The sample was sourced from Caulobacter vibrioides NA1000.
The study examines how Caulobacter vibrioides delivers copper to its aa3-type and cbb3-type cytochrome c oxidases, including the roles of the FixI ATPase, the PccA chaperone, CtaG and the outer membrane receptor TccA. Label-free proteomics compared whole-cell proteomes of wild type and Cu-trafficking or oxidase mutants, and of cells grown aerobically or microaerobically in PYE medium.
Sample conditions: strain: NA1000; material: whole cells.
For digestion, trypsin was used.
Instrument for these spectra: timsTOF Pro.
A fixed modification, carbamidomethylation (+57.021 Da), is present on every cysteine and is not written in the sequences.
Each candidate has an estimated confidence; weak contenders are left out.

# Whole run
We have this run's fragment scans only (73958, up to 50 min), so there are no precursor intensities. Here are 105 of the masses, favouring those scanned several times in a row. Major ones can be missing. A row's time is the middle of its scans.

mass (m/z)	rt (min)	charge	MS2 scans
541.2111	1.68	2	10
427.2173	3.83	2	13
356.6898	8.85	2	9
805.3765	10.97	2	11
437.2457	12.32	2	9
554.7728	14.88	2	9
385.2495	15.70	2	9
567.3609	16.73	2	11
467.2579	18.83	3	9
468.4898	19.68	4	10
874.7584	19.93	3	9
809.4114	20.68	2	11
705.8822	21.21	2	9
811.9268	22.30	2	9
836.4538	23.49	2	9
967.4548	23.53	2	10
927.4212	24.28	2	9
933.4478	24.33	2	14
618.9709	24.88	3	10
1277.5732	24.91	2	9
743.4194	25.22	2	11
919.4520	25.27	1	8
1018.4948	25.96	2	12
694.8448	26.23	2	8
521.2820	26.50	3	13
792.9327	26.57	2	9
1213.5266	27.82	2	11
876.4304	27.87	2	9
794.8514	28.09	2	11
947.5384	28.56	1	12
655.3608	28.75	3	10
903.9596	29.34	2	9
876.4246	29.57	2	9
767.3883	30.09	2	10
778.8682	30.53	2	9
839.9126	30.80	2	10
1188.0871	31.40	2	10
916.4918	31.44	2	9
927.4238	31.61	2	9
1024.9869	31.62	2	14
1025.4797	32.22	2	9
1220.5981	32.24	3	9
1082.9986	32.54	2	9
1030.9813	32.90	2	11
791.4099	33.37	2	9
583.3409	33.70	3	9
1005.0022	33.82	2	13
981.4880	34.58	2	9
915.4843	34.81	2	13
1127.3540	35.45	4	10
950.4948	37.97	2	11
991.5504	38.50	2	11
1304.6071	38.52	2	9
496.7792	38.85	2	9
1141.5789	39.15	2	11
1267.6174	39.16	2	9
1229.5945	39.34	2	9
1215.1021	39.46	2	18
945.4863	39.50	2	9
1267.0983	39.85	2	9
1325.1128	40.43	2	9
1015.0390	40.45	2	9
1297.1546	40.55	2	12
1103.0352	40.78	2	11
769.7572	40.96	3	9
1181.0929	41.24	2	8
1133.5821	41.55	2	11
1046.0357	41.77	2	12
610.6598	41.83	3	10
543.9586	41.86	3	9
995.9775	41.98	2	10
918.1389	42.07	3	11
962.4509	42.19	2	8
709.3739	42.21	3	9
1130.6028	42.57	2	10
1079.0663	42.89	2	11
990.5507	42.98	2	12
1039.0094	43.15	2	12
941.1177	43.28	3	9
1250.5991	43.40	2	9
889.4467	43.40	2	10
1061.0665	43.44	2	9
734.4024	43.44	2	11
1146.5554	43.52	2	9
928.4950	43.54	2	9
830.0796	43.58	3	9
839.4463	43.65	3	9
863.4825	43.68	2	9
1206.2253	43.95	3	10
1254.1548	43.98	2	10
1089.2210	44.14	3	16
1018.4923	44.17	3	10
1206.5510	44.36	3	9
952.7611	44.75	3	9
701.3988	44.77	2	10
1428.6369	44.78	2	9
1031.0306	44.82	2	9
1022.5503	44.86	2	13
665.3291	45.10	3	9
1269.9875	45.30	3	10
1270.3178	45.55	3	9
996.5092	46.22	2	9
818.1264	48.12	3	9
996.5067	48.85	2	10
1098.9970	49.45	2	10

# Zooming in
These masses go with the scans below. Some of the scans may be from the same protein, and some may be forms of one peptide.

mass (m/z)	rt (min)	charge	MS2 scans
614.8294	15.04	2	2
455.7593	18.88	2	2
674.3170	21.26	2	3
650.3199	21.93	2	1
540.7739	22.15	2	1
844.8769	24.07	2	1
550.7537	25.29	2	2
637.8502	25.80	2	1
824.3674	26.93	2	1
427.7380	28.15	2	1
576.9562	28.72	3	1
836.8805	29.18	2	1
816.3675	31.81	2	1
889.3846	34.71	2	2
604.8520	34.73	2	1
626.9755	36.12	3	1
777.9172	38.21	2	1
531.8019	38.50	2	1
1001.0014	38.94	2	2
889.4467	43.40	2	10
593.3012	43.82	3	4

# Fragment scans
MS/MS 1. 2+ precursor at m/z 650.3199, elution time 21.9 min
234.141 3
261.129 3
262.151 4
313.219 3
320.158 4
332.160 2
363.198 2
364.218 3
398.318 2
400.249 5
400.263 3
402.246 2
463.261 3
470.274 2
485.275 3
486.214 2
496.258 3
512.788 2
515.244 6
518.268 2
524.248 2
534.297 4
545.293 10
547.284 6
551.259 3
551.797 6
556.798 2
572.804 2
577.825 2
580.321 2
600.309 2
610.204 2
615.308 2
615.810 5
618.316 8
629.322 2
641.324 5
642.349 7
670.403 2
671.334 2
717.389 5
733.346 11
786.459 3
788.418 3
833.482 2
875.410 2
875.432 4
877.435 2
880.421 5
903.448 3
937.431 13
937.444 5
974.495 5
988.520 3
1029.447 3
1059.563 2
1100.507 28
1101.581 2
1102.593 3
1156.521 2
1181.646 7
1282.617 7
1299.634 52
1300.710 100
Peak assignments: b3 = 363.198 | y3 = 402.246 | parent-H2O^2 = 641.324 | y6 = 733.346 | y7 = 880.421 | y8 = 937.431 | y9 = 1100.507 | parent = 1299.634
Call: AKYGFTDDQVR
Assignment confidence: 95%
Apparently also in the isolation window: KIALGGGAYHVSK, 2+, precursor 650.87. Ions: y4 = 470.274 | y9 = 875.432 | y10 = 988.520 | y11 = 1059.563

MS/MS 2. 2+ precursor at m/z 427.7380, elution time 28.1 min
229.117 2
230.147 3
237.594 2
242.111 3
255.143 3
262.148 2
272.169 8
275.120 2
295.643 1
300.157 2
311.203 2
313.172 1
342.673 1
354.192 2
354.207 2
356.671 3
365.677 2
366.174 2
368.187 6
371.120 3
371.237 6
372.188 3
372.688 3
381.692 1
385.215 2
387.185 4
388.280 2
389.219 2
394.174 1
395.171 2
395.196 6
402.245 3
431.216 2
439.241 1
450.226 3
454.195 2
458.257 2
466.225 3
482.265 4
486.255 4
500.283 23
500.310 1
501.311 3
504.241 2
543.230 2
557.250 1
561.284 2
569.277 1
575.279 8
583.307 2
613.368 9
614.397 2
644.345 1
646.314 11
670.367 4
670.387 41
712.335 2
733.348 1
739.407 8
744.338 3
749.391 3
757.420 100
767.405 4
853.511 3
Peak assignments: internal EV = 229.117 | b3 = 242.111 | y2-NH3 = 255.143 | y2 = 272.169 | internal GLE = 300.157 | y3-NH3 = 354.207 | y3 = 371.237 | internal SGLE = 387.185 | b5-H2O = 466.225 | y4-H2O = 482.265 | y4 = 500.283 | b6 = 583.307 | y5 = 613.368 | y6 = 670.387 | y7-H2O = 739.407 | y7 = 757.420
Call: PSGLEVPR
Assignment confidence: 99%

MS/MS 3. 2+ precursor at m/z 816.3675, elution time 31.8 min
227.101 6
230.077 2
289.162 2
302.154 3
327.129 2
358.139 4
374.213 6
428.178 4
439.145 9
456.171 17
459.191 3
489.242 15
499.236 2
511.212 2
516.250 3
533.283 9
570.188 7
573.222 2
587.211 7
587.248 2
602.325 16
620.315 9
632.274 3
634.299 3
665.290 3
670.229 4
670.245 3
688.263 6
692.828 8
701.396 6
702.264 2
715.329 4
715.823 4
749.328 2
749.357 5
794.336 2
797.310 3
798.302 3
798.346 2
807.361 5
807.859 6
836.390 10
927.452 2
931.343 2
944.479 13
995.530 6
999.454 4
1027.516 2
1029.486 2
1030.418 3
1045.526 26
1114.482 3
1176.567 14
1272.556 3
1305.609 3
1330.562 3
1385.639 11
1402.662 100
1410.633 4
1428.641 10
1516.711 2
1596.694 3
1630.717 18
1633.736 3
Peak assignments: internal PE = 227.101 | b2 = 230.077 | b3 = 327.129 | y3 = 374.213 | a4 = 428.178 | b4-NH3 = 439.145 | b4 = 456.171 | internal PEMT = 459.191 | y4 = 489.242 | b5-NH3 = 570.188 | b5 = 587.211 | internal PEMTQ = 587.248 | y5 = 602.325 | b6-H2O = 670.245 | b6 = 688.263 | y12-H2O^2 = 692.828 | y6 = 701.396 | b7-H2O = 798.302 | parent-H2O^2 = 807.361 | parent-NH3^2 = 807.859 | y8-NH3 = 927.452 | b8 = 931.343 | y8 = 944.479 | y9-H2O = 1027.516 | b9 = 1030.418 | y9 = 1045.526 | y10 = 1176.567 | y11 = 1305.609 | y12-NH3 = 1385.639 | y12 = 1402.662 | y13 = 1516.711
Call: DNPEMTQDVLDQAR
Assignment confidence: 99%
Apparently also in the isolation window: AMVGGTDYSESPFNR, 2+, precursor 815.86. Ions: y2 = 289.162 | b3 = 302.154 | y4 = 533.283 | y5 = 620.315 | b7 = 632.274 | y6 = 749.357 | y7 = 836.390 | y8 = 999.454 | y9 = 1114.482 | y11 = 1272.556 | y13 = 1428.641

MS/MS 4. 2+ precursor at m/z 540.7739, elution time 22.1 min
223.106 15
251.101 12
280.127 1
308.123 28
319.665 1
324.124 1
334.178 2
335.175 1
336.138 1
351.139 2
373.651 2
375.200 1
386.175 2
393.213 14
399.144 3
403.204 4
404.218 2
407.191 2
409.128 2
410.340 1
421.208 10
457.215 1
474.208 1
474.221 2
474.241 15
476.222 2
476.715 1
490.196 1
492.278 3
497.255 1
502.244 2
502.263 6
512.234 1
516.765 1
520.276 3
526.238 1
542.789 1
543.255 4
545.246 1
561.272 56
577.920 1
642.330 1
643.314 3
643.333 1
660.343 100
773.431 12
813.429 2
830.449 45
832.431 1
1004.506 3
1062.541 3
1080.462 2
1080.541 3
Peak assignments: a2 = 223.106 | b2 = 251.101 | a3 = 280.127 | b3 = 308.123 | internal YGI = 334.178 | y4-NH3 = 386.175 | a4 = 393.213 | y4 = 403.204 | b4 = 421.208 | y5-NH3 = 457.215 | y5 = 474.241 | a5 = 492.278 | y10^2 = 497.255 | b5-H2O = 502.263 | b5 = 520.276 | y6 = 561.272 | y7-H2O = 642.330 | y7-NH3 = 643.314 | y7 = 660.343 | y8 = 773.431 | y9-NH3 = 813.429 | y9 = 830.449 | parent = 1080.541
Call: SYGIVSANGGR
Assignment confidence: 99%

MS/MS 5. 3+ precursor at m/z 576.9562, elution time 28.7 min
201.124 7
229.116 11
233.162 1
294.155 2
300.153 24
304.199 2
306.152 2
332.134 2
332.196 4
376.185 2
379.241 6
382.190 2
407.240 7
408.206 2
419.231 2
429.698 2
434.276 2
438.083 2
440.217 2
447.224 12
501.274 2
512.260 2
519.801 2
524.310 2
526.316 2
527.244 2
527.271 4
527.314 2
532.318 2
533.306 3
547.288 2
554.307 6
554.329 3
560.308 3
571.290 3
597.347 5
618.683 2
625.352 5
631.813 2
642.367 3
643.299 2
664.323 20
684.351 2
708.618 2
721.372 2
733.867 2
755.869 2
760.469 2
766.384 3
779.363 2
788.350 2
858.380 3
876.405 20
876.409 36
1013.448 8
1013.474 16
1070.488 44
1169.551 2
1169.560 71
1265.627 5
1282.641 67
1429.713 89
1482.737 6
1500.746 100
Peak assignments: a2 = 201.124 | b2 = 229.116 | internal VGH = 294.155 | b3 = 300.153 | internal IAF = 332.196 | y3-NH3 = 382.190 | internal IVGH = 407.240 | a4 = 419.231 | y8-H2O^2 = 429.698 | b4 = 447.224 | y10-NH3^2 = 527.244 | y5 = 527.271 | b5 = 560.308 | parent-NH3^3 = 571.290 | y6 = 664.323 | y7 = 779.363 | y8 = 876.405 | y9 = 1013.474 | y10 = 1070.488 | y11 = 1169.560 | y12-NH3 = 1265.627 | y12 = 1282.641 | y13 = 1429.713 | y14-H2O = 1482.737 | y14 = 1500.746
Call: DIAFIVGHPDHGASHR
Assignment confidence: 99%

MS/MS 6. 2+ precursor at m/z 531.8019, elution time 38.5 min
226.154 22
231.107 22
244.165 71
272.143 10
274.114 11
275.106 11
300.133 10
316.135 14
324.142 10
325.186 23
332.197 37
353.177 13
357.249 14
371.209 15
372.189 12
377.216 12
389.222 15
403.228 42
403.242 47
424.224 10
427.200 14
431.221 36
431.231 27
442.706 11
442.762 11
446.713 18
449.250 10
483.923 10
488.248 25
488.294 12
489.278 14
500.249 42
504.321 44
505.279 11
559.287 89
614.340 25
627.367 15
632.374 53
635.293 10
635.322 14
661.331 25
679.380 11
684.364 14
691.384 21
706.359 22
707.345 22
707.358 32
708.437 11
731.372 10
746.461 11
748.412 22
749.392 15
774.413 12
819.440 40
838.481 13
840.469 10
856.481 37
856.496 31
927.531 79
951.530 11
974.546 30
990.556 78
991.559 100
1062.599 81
Peak assignments: y2-H2O = 226.154 | y2 = 244.165 | b3-H2O = 300.133 | internal T[-18.0106]LQ = 325.186 | y3 = 357.249 | b4 = 431.231 | internal YT[-18.0106]LQ = 488.248 | y4 = 504.321 | b5 = 559.287 | y5 = 632.374 | b6 = 706.359 | b7 = 819.440 | y8-NH3 = 974.546 | y8 = 991.559 | parent = 1062.599
Call: AYT[-18.0106]LQFLPK
Assignment confidence: 85%

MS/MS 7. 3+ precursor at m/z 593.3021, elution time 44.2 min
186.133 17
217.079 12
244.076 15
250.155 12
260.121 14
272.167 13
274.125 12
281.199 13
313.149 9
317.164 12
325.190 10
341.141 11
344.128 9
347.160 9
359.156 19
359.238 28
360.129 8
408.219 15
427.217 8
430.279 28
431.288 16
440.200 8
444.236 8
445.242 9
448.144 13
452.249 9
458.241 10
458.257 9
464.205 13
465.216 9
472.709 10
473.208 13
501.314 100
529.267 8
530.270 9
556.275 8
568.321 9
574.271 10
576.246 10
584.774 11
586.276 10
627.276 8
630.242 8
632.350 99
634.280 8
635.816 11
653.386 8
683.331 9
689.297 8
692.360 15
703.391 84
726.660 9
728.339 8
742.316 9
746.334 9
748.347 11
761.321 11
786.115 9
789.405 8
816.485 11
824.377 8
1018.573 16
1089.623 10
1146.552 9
Peak assignments: b2 = 217.079 | a3 = 260.121 | internal LC = 274.125 | b4-H2O = 341.141 | b4 = 359.156 | y3 = 359.238 | y4 = 430.279 | y5 = 501.314 | y6 = 632.350 | b7 = 689.297 | y7 = 703.391 | b8-H2O = 742.316 | y8 = 816.485 | y10 = 1018.573 | y11 = 1089.623 | b12 = 1146.552
Call: TDAALCGATTLAMAALAR
Assignment confidence: 99%

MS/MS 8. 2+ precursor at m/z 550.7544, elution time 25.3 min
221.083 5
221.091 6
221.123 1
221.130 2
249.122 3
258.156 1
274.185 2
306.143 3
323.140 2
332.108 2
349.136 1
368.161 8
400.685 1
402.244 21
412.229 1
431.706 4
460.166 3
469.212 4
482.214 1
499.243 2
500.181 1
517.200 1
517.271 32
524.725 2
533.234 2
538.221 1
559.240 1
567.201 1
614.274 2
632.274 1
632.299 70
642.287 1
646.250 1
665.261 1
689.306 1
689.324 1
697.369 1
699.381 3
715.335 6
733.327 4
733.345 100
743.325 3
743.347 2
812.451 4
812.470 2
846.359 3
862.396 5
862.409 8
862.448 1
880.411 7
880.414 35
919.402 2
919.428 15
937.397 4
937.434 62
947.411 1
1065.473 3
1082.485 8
Against scan 1, the neutral mass is about 199.13 Da lighter. Shared peaks include that scan's y3, y6, y7 and y8.
Peak assignments: b2 = 221.091 | internal FT-CO = 221.130 | internal FT = 249.122 | y2 = 274.185 | internal GFT = 306.143 | internal TDD = 332.108 | b3 = 368.161 | y3 = 402.244 | y7-H2O^2 = 431.706 | internal TDDQ = 460.166 | y4 = 517.271 | y5 = 632.299 | y6-H2O = 715.335 | y6 = 733.345 | y7-H2O = 862.409 | y7 = 880.414 | y8-H2O = 919.428 | y8 = 937.434
Call: YGFTDDQVR
Assignment confidence: 99%

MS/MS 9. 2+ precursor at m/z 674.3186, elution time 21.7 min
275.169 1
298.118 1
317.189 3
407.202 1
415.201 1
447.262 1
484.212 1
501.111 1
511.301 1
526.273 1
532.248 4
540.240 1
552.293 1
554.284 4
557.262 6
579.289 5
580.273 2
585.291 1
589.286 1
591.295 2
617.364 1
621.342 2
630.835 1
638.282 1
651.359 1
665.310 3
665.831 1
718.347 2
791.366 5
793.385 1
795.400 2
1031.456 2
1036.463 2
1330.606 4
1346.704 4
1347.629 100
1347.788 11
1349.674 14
Peak assignments: y3 = 317.189 | y4-NH3 = 415.201 | b5-NH3 = 540.240 | b5 = 557.262 | y5 = 579.289 | parent-H2O^2 = 665.310 | y7 = 791.366 | b9 = 1031.456 | parent = 1347.629
Call: LGDRDPDFDAAR
Assignment confidence: 90%

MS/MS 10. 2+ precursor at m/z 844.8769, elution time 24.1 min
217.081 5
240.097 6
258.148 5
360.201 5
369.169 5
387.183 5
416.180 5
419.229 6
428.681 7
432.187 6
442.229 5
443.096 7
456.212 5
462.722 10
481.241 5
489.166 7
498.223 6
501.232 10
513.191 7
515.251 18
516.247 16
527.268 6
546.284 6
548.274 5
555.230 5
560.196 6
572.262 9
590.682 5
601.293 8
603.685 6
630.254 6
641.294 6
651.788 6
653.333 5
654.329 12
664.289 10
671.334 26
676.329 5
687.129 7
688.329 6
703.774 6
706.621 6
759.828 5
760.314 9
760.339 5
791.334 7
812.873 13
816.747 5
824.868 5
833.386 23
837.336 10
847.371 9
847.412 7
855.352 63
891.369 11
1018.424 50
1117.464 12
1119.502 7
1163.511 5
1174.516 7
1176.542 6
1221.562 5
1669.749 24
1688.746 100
Peak assignments: b3 = 258.148 | b4 = 387.183 | internal ASEQ = 416.180 | b5-NH3 = 498.223 | b5 = 515.251 | b6 = 572.262 | y11^2 = 651.788 | b7-H2O = 653.333 | b7 = 671.334 | y13^2 = 759.828 | y7-H2O = 837.336 | y7 = 855.352 | y8 = 1018.424 | y10 = 1174.516 | parent = 1688.746
Call: VASEQGVYPADM[+15.9949]DYK
Assignment confidence: 99%

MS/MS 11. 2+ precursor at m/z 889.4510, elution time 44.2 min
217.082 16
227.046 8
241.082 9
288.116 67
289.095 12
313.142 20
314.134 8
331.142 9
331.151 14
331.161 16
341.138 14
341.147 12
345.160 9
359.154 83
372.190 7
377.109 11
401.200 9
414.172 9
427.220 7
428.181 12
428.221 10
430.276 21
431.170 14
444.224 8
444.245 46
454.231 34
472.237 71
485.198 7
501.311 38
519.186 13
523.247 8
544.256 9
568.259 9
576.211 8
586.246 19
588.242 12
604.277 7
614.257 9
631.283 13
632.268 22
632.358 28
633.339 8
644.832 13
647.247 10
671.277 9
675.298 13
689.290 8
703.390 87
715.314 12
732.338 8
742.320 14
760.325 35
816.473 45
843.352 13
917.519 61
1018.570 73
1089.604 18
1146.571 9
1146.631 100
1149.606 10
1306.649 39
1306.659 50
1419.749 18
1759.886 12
The same neutral mass as scan 7, in a different charge state and at about the same time. Recurring here: that scan's b7, y4, y5, y6, y7, y8, y10 and y11.
Peak assignments: b2 = 217.082 | b3 = 288.116 | internal CGA = 289.095 | internal LCG = 331.142 | a4 = 331.161 | b4-H2O = 341.147 | internal ALC = 345.160 | b4 = 359.154 | y4 = 430.276 | a5 = 444.245 | b5-H2O = 454.231 | b5 = 472.237 | y5 = 501.311 | a6 = 604.277 | b6-H2O = 614.257 | b6 = 632.268 | y6 = 632.358 | y13-H2O^2 = 644.832 | b7-H2O = 671.277 | b7 = 689.290 | y7 = 703.390 | b8-H2O = 742.320 | b8 = 760.325 | y8 = 816.473 | b9-H2O = 843.352 | y9 = 917.519 | y10 = 1018.570 | y11 = 1089.604 | y12 = 1146.631 | y13 = 1306.659 | y14 = 1419.749
Call: TDAALCGATTLAMAALAR
Assignment confidence: 99%

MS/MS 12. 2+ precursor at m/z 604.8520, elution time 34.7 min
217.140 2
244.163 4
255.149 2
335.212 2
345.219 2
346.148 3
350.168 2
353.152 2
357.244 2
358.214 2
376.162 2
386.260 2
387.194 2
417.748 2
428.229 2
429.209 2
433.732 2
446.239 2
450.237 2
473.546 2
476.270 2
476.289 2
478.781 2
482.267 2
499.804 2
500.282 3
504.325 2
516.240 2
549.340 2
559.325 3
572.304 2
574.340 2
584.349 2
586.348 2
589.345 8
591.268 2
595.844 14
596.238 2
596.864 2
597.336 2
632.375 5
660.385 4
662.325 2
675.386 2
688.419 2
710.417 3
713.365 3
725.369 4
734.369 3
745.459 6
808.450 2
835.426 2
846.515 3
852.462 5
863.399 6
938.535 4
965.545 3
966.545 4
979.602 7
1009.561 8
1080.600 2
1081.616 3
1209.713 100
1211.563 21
Relative to scan 6, this peptide measures about 146.10 Da heavier. The peaks in common include scan 6's y2, y3, y4 and y5. Shifted by that mass: scan 6's b6 to 852.462 (b7 here), b7 to 965.545 (b8 here).
Peak assignments: y2 = 244.163 | a3 = 335.212 | y3 = 357.244 | internal FLP = 358.214 | b4-H2O = 446.239 | y4 = 504.325 | b5-H2O = 559.325 | parent-H2O^2 = 595.844 | y5 = 632.375 | y6 = 745.459 | b7-NH3 = 835.426 | y7 = 846.515 | b7 = 852.462 | b8 = 965.545 | y8 = 1009.561 | y9 = 1080.600
Call: KAYTLQFLPK
Assignment confidence: 99%

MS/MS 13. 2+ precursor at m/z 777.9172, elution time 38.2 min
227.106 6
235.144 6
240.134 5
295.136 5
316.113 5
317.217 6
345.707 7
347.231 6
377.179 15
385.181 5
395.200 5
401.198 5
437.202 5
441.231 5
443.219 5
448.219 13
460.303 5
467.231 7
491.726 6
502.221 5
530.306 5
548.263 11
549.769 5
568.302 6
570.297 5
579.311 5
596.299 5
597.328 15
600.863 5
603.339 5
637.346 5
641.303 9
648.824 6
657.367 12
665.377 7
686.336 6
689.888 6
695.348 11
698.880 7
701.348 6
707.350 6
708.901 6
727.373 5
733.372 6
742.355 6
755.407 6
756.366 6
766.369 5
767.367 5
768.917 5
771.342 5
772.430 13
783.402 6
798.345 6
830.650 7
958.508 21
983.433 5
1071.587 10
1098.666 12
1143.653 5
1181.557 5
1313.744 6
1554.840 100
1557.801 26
Peak assignments: y3 = 317.217 | b6-H2O = 579.311 | b6 = 597.328 | y8-NH3 = 755.407 | parent-H2O^2 = 768.917 | y8 = 772.430 | b7 = 783.402 | y9 = 958.508 | y10 = 1071.587
Call: EPVSAIWANAQAVAK
Assignment confidence: 90%

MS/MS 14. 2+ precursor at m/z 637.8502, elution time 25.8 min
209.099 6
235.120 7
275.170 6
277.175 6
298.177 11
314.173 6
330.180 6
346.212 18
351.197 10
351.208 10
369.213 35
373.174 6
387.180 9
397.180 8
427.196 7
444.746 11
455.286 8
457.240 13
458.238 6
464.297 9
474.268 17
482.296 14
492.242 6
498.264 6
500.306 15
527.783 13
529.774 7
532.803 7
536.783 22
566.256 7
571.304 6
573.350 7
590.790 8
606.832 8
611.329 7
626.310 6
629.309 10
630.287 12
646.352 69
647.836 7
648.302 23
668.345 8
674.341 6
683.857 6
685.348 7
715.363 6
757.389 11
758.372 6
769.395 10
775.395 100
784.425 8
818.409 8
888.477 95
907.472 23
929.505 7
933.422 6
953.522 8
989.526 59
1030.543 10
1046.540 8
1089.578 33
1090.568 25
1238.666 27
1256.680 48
Peak assignments: y3 = 275.170 | y4 = 346.212 | b4-H2O = 369.213 | y9^2 = 444.746 | y5-NH3 = 457.240 | y5 = 474.268 | b5-H2O = 482.296 | b5 = 500.306 | y11-H2O^2 = 536.783 | b6-H2O = 611.329 | y7 = 646.352 | y8-H2O = 757.389 | y8-NH3 = 758.372 | y8 = 775.395 | y9 = 888.477 | b9 = 929.505 | y10 = 989.526 | y11 = 1090.568
Call: ALTTLETAQAAGK
Assignment confidence: 99%

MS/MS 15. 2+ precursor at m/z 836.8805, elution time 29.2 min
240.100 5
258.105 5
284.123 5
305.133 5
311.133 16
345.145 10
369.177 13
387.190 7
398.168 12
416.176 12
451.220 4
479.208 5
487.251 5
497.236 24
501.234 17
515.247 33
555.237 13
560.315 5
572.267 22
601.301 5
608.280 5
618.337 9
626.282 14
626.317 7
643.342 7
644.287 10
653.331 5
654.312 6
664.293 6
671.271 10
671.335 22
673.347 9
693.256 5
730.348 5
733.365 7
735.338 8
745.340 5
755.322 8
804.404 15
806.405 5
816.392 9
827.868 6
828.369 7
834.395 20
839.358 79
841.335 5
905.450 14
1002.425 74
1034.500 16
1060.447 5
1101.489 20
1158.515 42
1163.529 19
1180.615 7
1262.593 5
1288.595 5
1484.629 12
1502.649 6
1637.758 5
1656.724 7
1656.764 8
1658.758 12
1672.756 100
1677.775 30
Compared with scan 10, the neutral mass is about 15.99 Da lighter. The peaks in common include scan 10's b4, b5, b6 and b7. Moved by the same mass: scan 10's y7 to 839.358, y8 to 1002.425, y10 to 1158.515.
Peak assignments: internal PAD = 284.123 | b4-H2O = 369.177 | b4 = 387.190 | internal ASEQ = 416.176 | a5 = 487.251 | b5-H2O = 497.236 | b5 = 515.247 | b6-NH3 = 555.237 | b6 = 572.267 | a7 = 643.342 | b7-H2O = 653.331 | b7-NH3 = 654.312 | y5 = 671.271 | b7 = 671.335 | internal PADMDY = 693.256 | a8 = 806.405 | b8-H2O = 816.392 | parent-H2O^2 = 827.868 | parent-NH3^2 = 828.369 | b8 = 834.395 | y7 = 839.358 | y8 = 1002.425 | y9 = 1101.489 | y10 = 1158.515 | y13-H2O = 1484.629 | y13 = 1502.649 | parent = 1672.756
Call: VASEQGVYPADMDYK
Assignment confidence: 99%

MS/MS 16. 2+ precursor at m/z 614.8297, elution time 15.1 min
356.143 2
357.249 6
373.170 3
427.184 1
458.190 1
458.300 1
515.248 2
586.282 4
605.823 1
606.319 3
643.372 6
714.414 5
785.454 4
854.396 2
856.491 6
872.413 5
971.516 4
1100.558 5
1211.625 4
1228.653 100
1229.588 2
Peak assignments: b3-NH3 = 356.143 | y3 = 357.249 | b3 = 373.170 | b4-NH3 = 427.184 | y4 = 458.300 | b5 = 515.248 | b6 = 586.282 | parent-H2O^2 = 605.823 | parent-NH3^2 = 606.319 | y6 = 643.372 | y7 = 714.414 | y8 = 785.454 | b9-H2O = 854.396 | y9 = 856.491 | b9 = 872.413 | y10 = 971.516 | y11 = 1100.558 | parent = 1228.653
Call: KEDAAAGQTPIK
Assignment confidence: 99%

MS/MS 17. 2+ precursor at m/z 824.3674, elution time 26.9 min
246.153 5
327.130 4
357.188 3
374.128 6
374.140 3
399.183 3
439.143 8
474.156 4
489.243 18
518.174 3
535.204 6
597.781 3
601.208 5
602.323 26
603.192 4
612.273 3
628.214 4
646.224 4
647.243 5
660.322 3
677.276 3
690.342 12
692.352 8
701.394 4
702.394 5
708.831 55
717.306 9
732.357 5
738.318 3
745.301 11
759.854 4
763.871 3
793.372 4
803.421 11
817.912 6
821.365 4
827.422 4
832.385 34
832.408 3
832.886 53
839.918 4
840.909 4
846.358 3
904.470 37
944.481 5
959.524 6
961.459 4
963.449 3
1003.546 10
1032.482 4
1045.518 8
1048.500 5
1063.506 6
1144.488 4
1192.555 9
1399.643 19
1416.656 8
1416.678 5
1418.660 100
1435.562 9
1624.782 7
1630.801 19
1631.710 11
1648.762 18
Compared with scan 3, the neutral mass is about 16.00 Da heavier. The peaks in common include scan 3's b3, y4, y5, y6, y8 and y9. Moved by the same mass: scan 3's y10 to 1192.555, y12 to 1418.660.
Peak assignments: y2 = 246.153 | b3 = 327.130 | y3-NH3 = 357.188 | internal PEM[+15.9949] = 374.140 | b4-NH3 = 439.143 | y4 = 489.243 | y5 = 602.323 | y6 = 701.394 | y8 = 944.481 | y9 = 1045.518 | y10 = 1192.555 | y12 = 1418.660
Call: DNPEM[+15.9949]TQDVLDQAR
Assignment confidence: 99%

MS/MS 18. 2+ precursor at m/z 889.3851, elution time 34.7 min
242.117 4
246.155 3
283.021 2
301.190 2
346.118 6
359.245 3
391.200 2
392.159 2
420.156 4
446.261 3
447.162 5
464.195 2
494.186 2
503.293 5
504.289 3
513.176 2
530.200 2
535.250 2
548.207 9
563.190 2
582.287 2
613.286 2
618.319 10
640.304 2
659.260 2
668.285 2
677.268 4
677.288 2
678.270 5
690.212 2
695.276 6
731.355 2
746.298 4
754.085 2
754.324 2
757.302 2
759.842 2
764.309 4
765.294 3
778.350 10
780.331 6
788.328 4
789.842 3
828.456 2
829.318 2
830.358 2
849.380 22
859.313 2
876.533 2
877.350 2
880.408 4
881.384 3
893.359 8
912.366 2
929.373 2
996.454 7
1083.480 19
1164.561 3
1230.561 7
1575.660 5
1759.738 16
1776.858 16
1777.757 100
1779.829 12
Peak assignments: b3-H2O = 242.117 | y2 = 246.155 | internal GCQ = 346.118 | y3 = 359.245 | a4 = 392.159 | b4 = 420.156 | y4 = 446.261 | internal TGCQ = 447.162 | y5 = 503.293 | b5-H2O = 530.200 | b5 = 548.207 | y6 = 618.319 | b6-H2O = 677.268 | b6 = 695.276 | b7-H2O = 764.309 | b7-NH3 = 765.294 | y7 = 778.350 | y14^2 = 788.328 | y15-NH3^2 = 830.358 | y8 = 849.380 | b8-NH3 = 912.366 | b8 = 929.373 | y9 = 996.454 | y10 = 1083.480 | y11 = 1230.561 | y14 = 1575.660 | parent = 1777.757
Call: TTGCQFSFACDGSLAR
Assignment confidence: 99%

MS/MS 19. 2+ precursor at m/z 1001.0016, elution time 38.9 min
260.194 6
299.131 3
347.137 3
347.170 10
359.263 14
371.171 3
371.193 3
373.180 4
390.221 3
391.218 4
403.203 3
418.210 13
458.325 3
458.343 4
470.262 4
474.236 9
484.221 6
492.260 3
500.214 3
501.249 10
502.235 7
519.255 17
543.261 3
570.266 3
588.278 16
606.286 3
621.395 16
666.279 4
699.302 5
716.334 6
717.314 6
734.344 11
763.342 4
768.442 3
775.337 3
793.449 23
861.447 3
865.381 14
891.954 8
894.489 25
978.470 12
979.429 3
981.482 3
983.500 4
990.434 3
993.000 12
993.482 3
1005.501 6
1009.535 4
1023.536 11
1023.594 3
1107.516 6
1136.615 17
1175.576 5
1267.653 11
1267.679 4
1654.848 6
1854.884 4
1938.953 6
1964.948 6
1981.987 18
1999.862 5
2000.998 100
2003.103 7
Peak assignments: y2 = 260.194 | internal SQM = 347.137 | b3 = 347.170 | y3 = 359.263 | b4 = 418.210 | y4 = 458.325 | b5-H2O = 501.249 | b5-NH3 = 502.235 | b5 = 519.255 | b6-H2O = 588.278 | b6 = 606.286 | y5 = 621.395 | b7-H2O = 716.334 | b7-NH3 = 717.314 | b7 = 734.344 | y7 = 793.449 | b8 = 865.381 | y16^2 = 891.954 | y8 = 894.489 | b9 = 978.470 | y9 = 1023.536 | b10 = 1107.516 | y10 = 1136.615 | y11 = 1267.653 | y15 = 1654.848 | b17 = 1854.884 | parent = 2000.998
Call: FAQATSQMLETGDYVVIK
Assignment confidence: 65%
Other contenders: FAQATSQMIETGDYVVIK (30%)

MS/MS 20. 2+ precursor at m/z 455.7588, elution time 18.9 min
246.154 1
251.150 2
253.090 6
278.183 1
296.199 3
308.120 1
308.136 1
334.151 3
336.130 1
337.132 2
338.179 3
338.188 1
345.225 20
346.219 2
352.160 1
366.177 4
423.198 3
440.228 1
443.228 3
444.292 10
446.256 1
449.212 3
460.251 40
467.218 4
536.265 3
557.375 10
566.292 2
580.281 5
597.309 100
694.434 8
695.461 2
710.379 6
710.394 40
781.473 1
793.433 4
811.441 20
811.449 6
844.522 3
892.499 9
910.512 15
Peak assignments: y2 = 246.154 | internal IH = 251.150 | b3-H2O = 296.199 | y3 = 345.225 | internal HDV = 352.160 | internal IHD = 366.177 | internal HDVA = 423.198 | y4-NH3 = 443.228 | y4 = 460.251 | b5 = 566.292 | y5-NH3 = 580.281 | y5 = 597.309 | y6 = 710.394 | y7-H2O = 793.433 | y7 = 811.441 | parent = 910.512
Call: VTIHDVAR
Assignment confidence: 99%

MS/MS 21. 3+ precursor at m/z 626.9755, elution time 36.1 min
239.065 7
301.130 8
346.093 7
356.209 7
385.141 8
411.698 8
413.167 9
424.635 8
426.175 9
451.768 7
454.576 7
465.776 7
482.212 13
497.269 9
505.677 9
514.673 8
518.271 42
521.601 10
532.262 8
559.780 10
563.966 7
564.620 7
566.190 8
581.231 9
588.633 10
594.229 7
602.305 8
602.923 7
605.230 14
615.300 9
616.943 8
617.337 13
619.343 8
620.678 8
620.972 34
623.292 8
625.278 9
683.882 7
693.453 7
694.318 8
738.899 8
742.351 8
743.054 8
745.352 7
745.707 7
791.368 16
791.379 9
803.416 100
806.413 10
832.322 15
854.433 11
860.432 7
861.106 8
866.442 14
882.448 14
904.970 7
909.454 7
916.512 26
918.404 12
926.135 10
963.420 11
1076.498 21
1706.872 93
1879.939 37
Peak assignments: internal YH = 301.130 | b4 = 385.141 | internal PDEA = 413.167 | b9^2 = 482.212 | y4 = 518.271 | y15^3 = 588.633 | y5 = 617.337 | parent-H2O^3 = 620.972 | b11-NH3^2 = 623.292 | y12-H2O^2 = 738.899 | y6 = 803.416 | b8-H2O = 832.322 | y15^2 = 882.448 | y7 = 916.512 | b9 = 963.420 | b10 = 1076.498 | y14 = 1706.872
Call: N[+0.9840]GPDEAHQLLWVYHAK
Assignment confidence: 90%

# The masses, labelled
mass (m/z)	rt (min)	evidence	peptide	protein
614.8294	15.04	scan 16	KEDAAAGQTPIK	ABC transporter substrate-binding protein (A0A0H3CCW7)
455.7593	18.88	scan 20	VTIHDVAR	LacI-family transcriptional regulator (A0A0H3C9V7)
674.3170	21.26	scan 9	LGDRDPDFDAAR	Cell wall hydrolase family protein (A0A0H3CB37)
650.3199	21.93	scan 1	AKYGFTDDQVR	ABC transporter substrate-binding protein (A0A0H3CCW7)
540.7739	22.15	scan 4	SYGIVSANGGR	ABC transporter substrate-binding protein (A0A0H3CCW7)
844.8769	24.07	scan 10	VASEQGVYPADM[+15.9949]DYK	ABC transporter substrate-binding protein (A0A0H3CCW7)
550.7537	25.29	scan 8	YGFTDDQVR	ABC transporter substrate-binding protein (A0A0H3CCW7)
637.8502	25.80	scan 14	ALTTLETAQAAGK	kup
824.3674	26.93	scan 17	DNPEM[+15.9949]TQDVLDQAR	ABC transporter substrate-binding protein (A0A0H3CCW7)
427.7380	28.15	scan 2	PSGLEVPR	dipI
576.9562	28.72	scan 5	DIAFIVGHPDHGASHR	LacI-family transcriptional regulator (A0A0H3C9V7)
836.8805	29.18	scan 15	VASEQGVYPADMDYK	ABC transporter substrate-binding protein (A0A0H3CCW7)
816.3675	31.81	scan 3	DNPEMTQDVLDQAR	ABC transporter substrate-binding protein (A0A0H3CCW7)
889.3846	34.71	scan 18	TTGCQFSFACDGSLAR	Cell wall hydrolase family protein (A0A0H3CB37)
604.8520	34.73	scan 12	KAYTLQFLPK	ABC transporter substrate-binding protein (A0A0H3CCW7)
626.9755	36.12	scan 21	N[+0.9840]GPDEAHQLLWVYHAK	dipI
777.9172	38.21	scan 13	EPVSAIWANAQAVAK	Cell wall hydrolase family protein (A0A0H3CB37)
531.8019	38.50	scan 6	AYT[-18.0106]LQFLPK	ABC transporter substrate-binding protein (A0A0H3CCW7)
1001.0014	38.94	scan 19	FAQATSQMLETGDYVVIK (I or L uncertain)	Glucosyltransferase (A0A0H3C602)
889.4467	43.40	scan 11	TDAALCGATTLAMAALAR	Glucosyltransferase (A0A0H3C602)
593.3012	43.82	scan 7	TDAALCGATTLAMAALAR	Glucosyltransferase (A0A0H3C602)

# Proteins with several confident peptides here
- Scans 1, 3, 4, 6, 8, 10, 12, 15, 16 and 17: 8 peptides of ABC transporter substrate-binding protein (CCNA_02716, A0A0H3CCW7). These scans cover residues 26-37, 157-167, 263-276, 281-291 and 308-332 of its 334 residues.
- Scans 2 and 21: 2 peptides of Cell division protein DipI (dipI, A0A0H3CDB6). These scans cover residues 41-48 and 61-76 of its 181 residues.
- Scans 5 and 20: 2 peptides of LacI-family transcriptional regulator (CCNA_02132, A0A0H3C9V7). These scans cover residues 5-12 and 182-197 of its 339 residues.
- Scans 7, 11 and 19: 2 peptides of Glucosyltransferase (CCNA_00501, A0A0H3C602). These scans cover residues 45-62 and 147-164 of its 559 residues.
- Scans 9, 13 and 18: 3 peptides of Cell wall hydrolase family protein (CCNA_02965, A0A0H3CB37). These scans cover residues 98-109 and 191-221 of its 413 residues.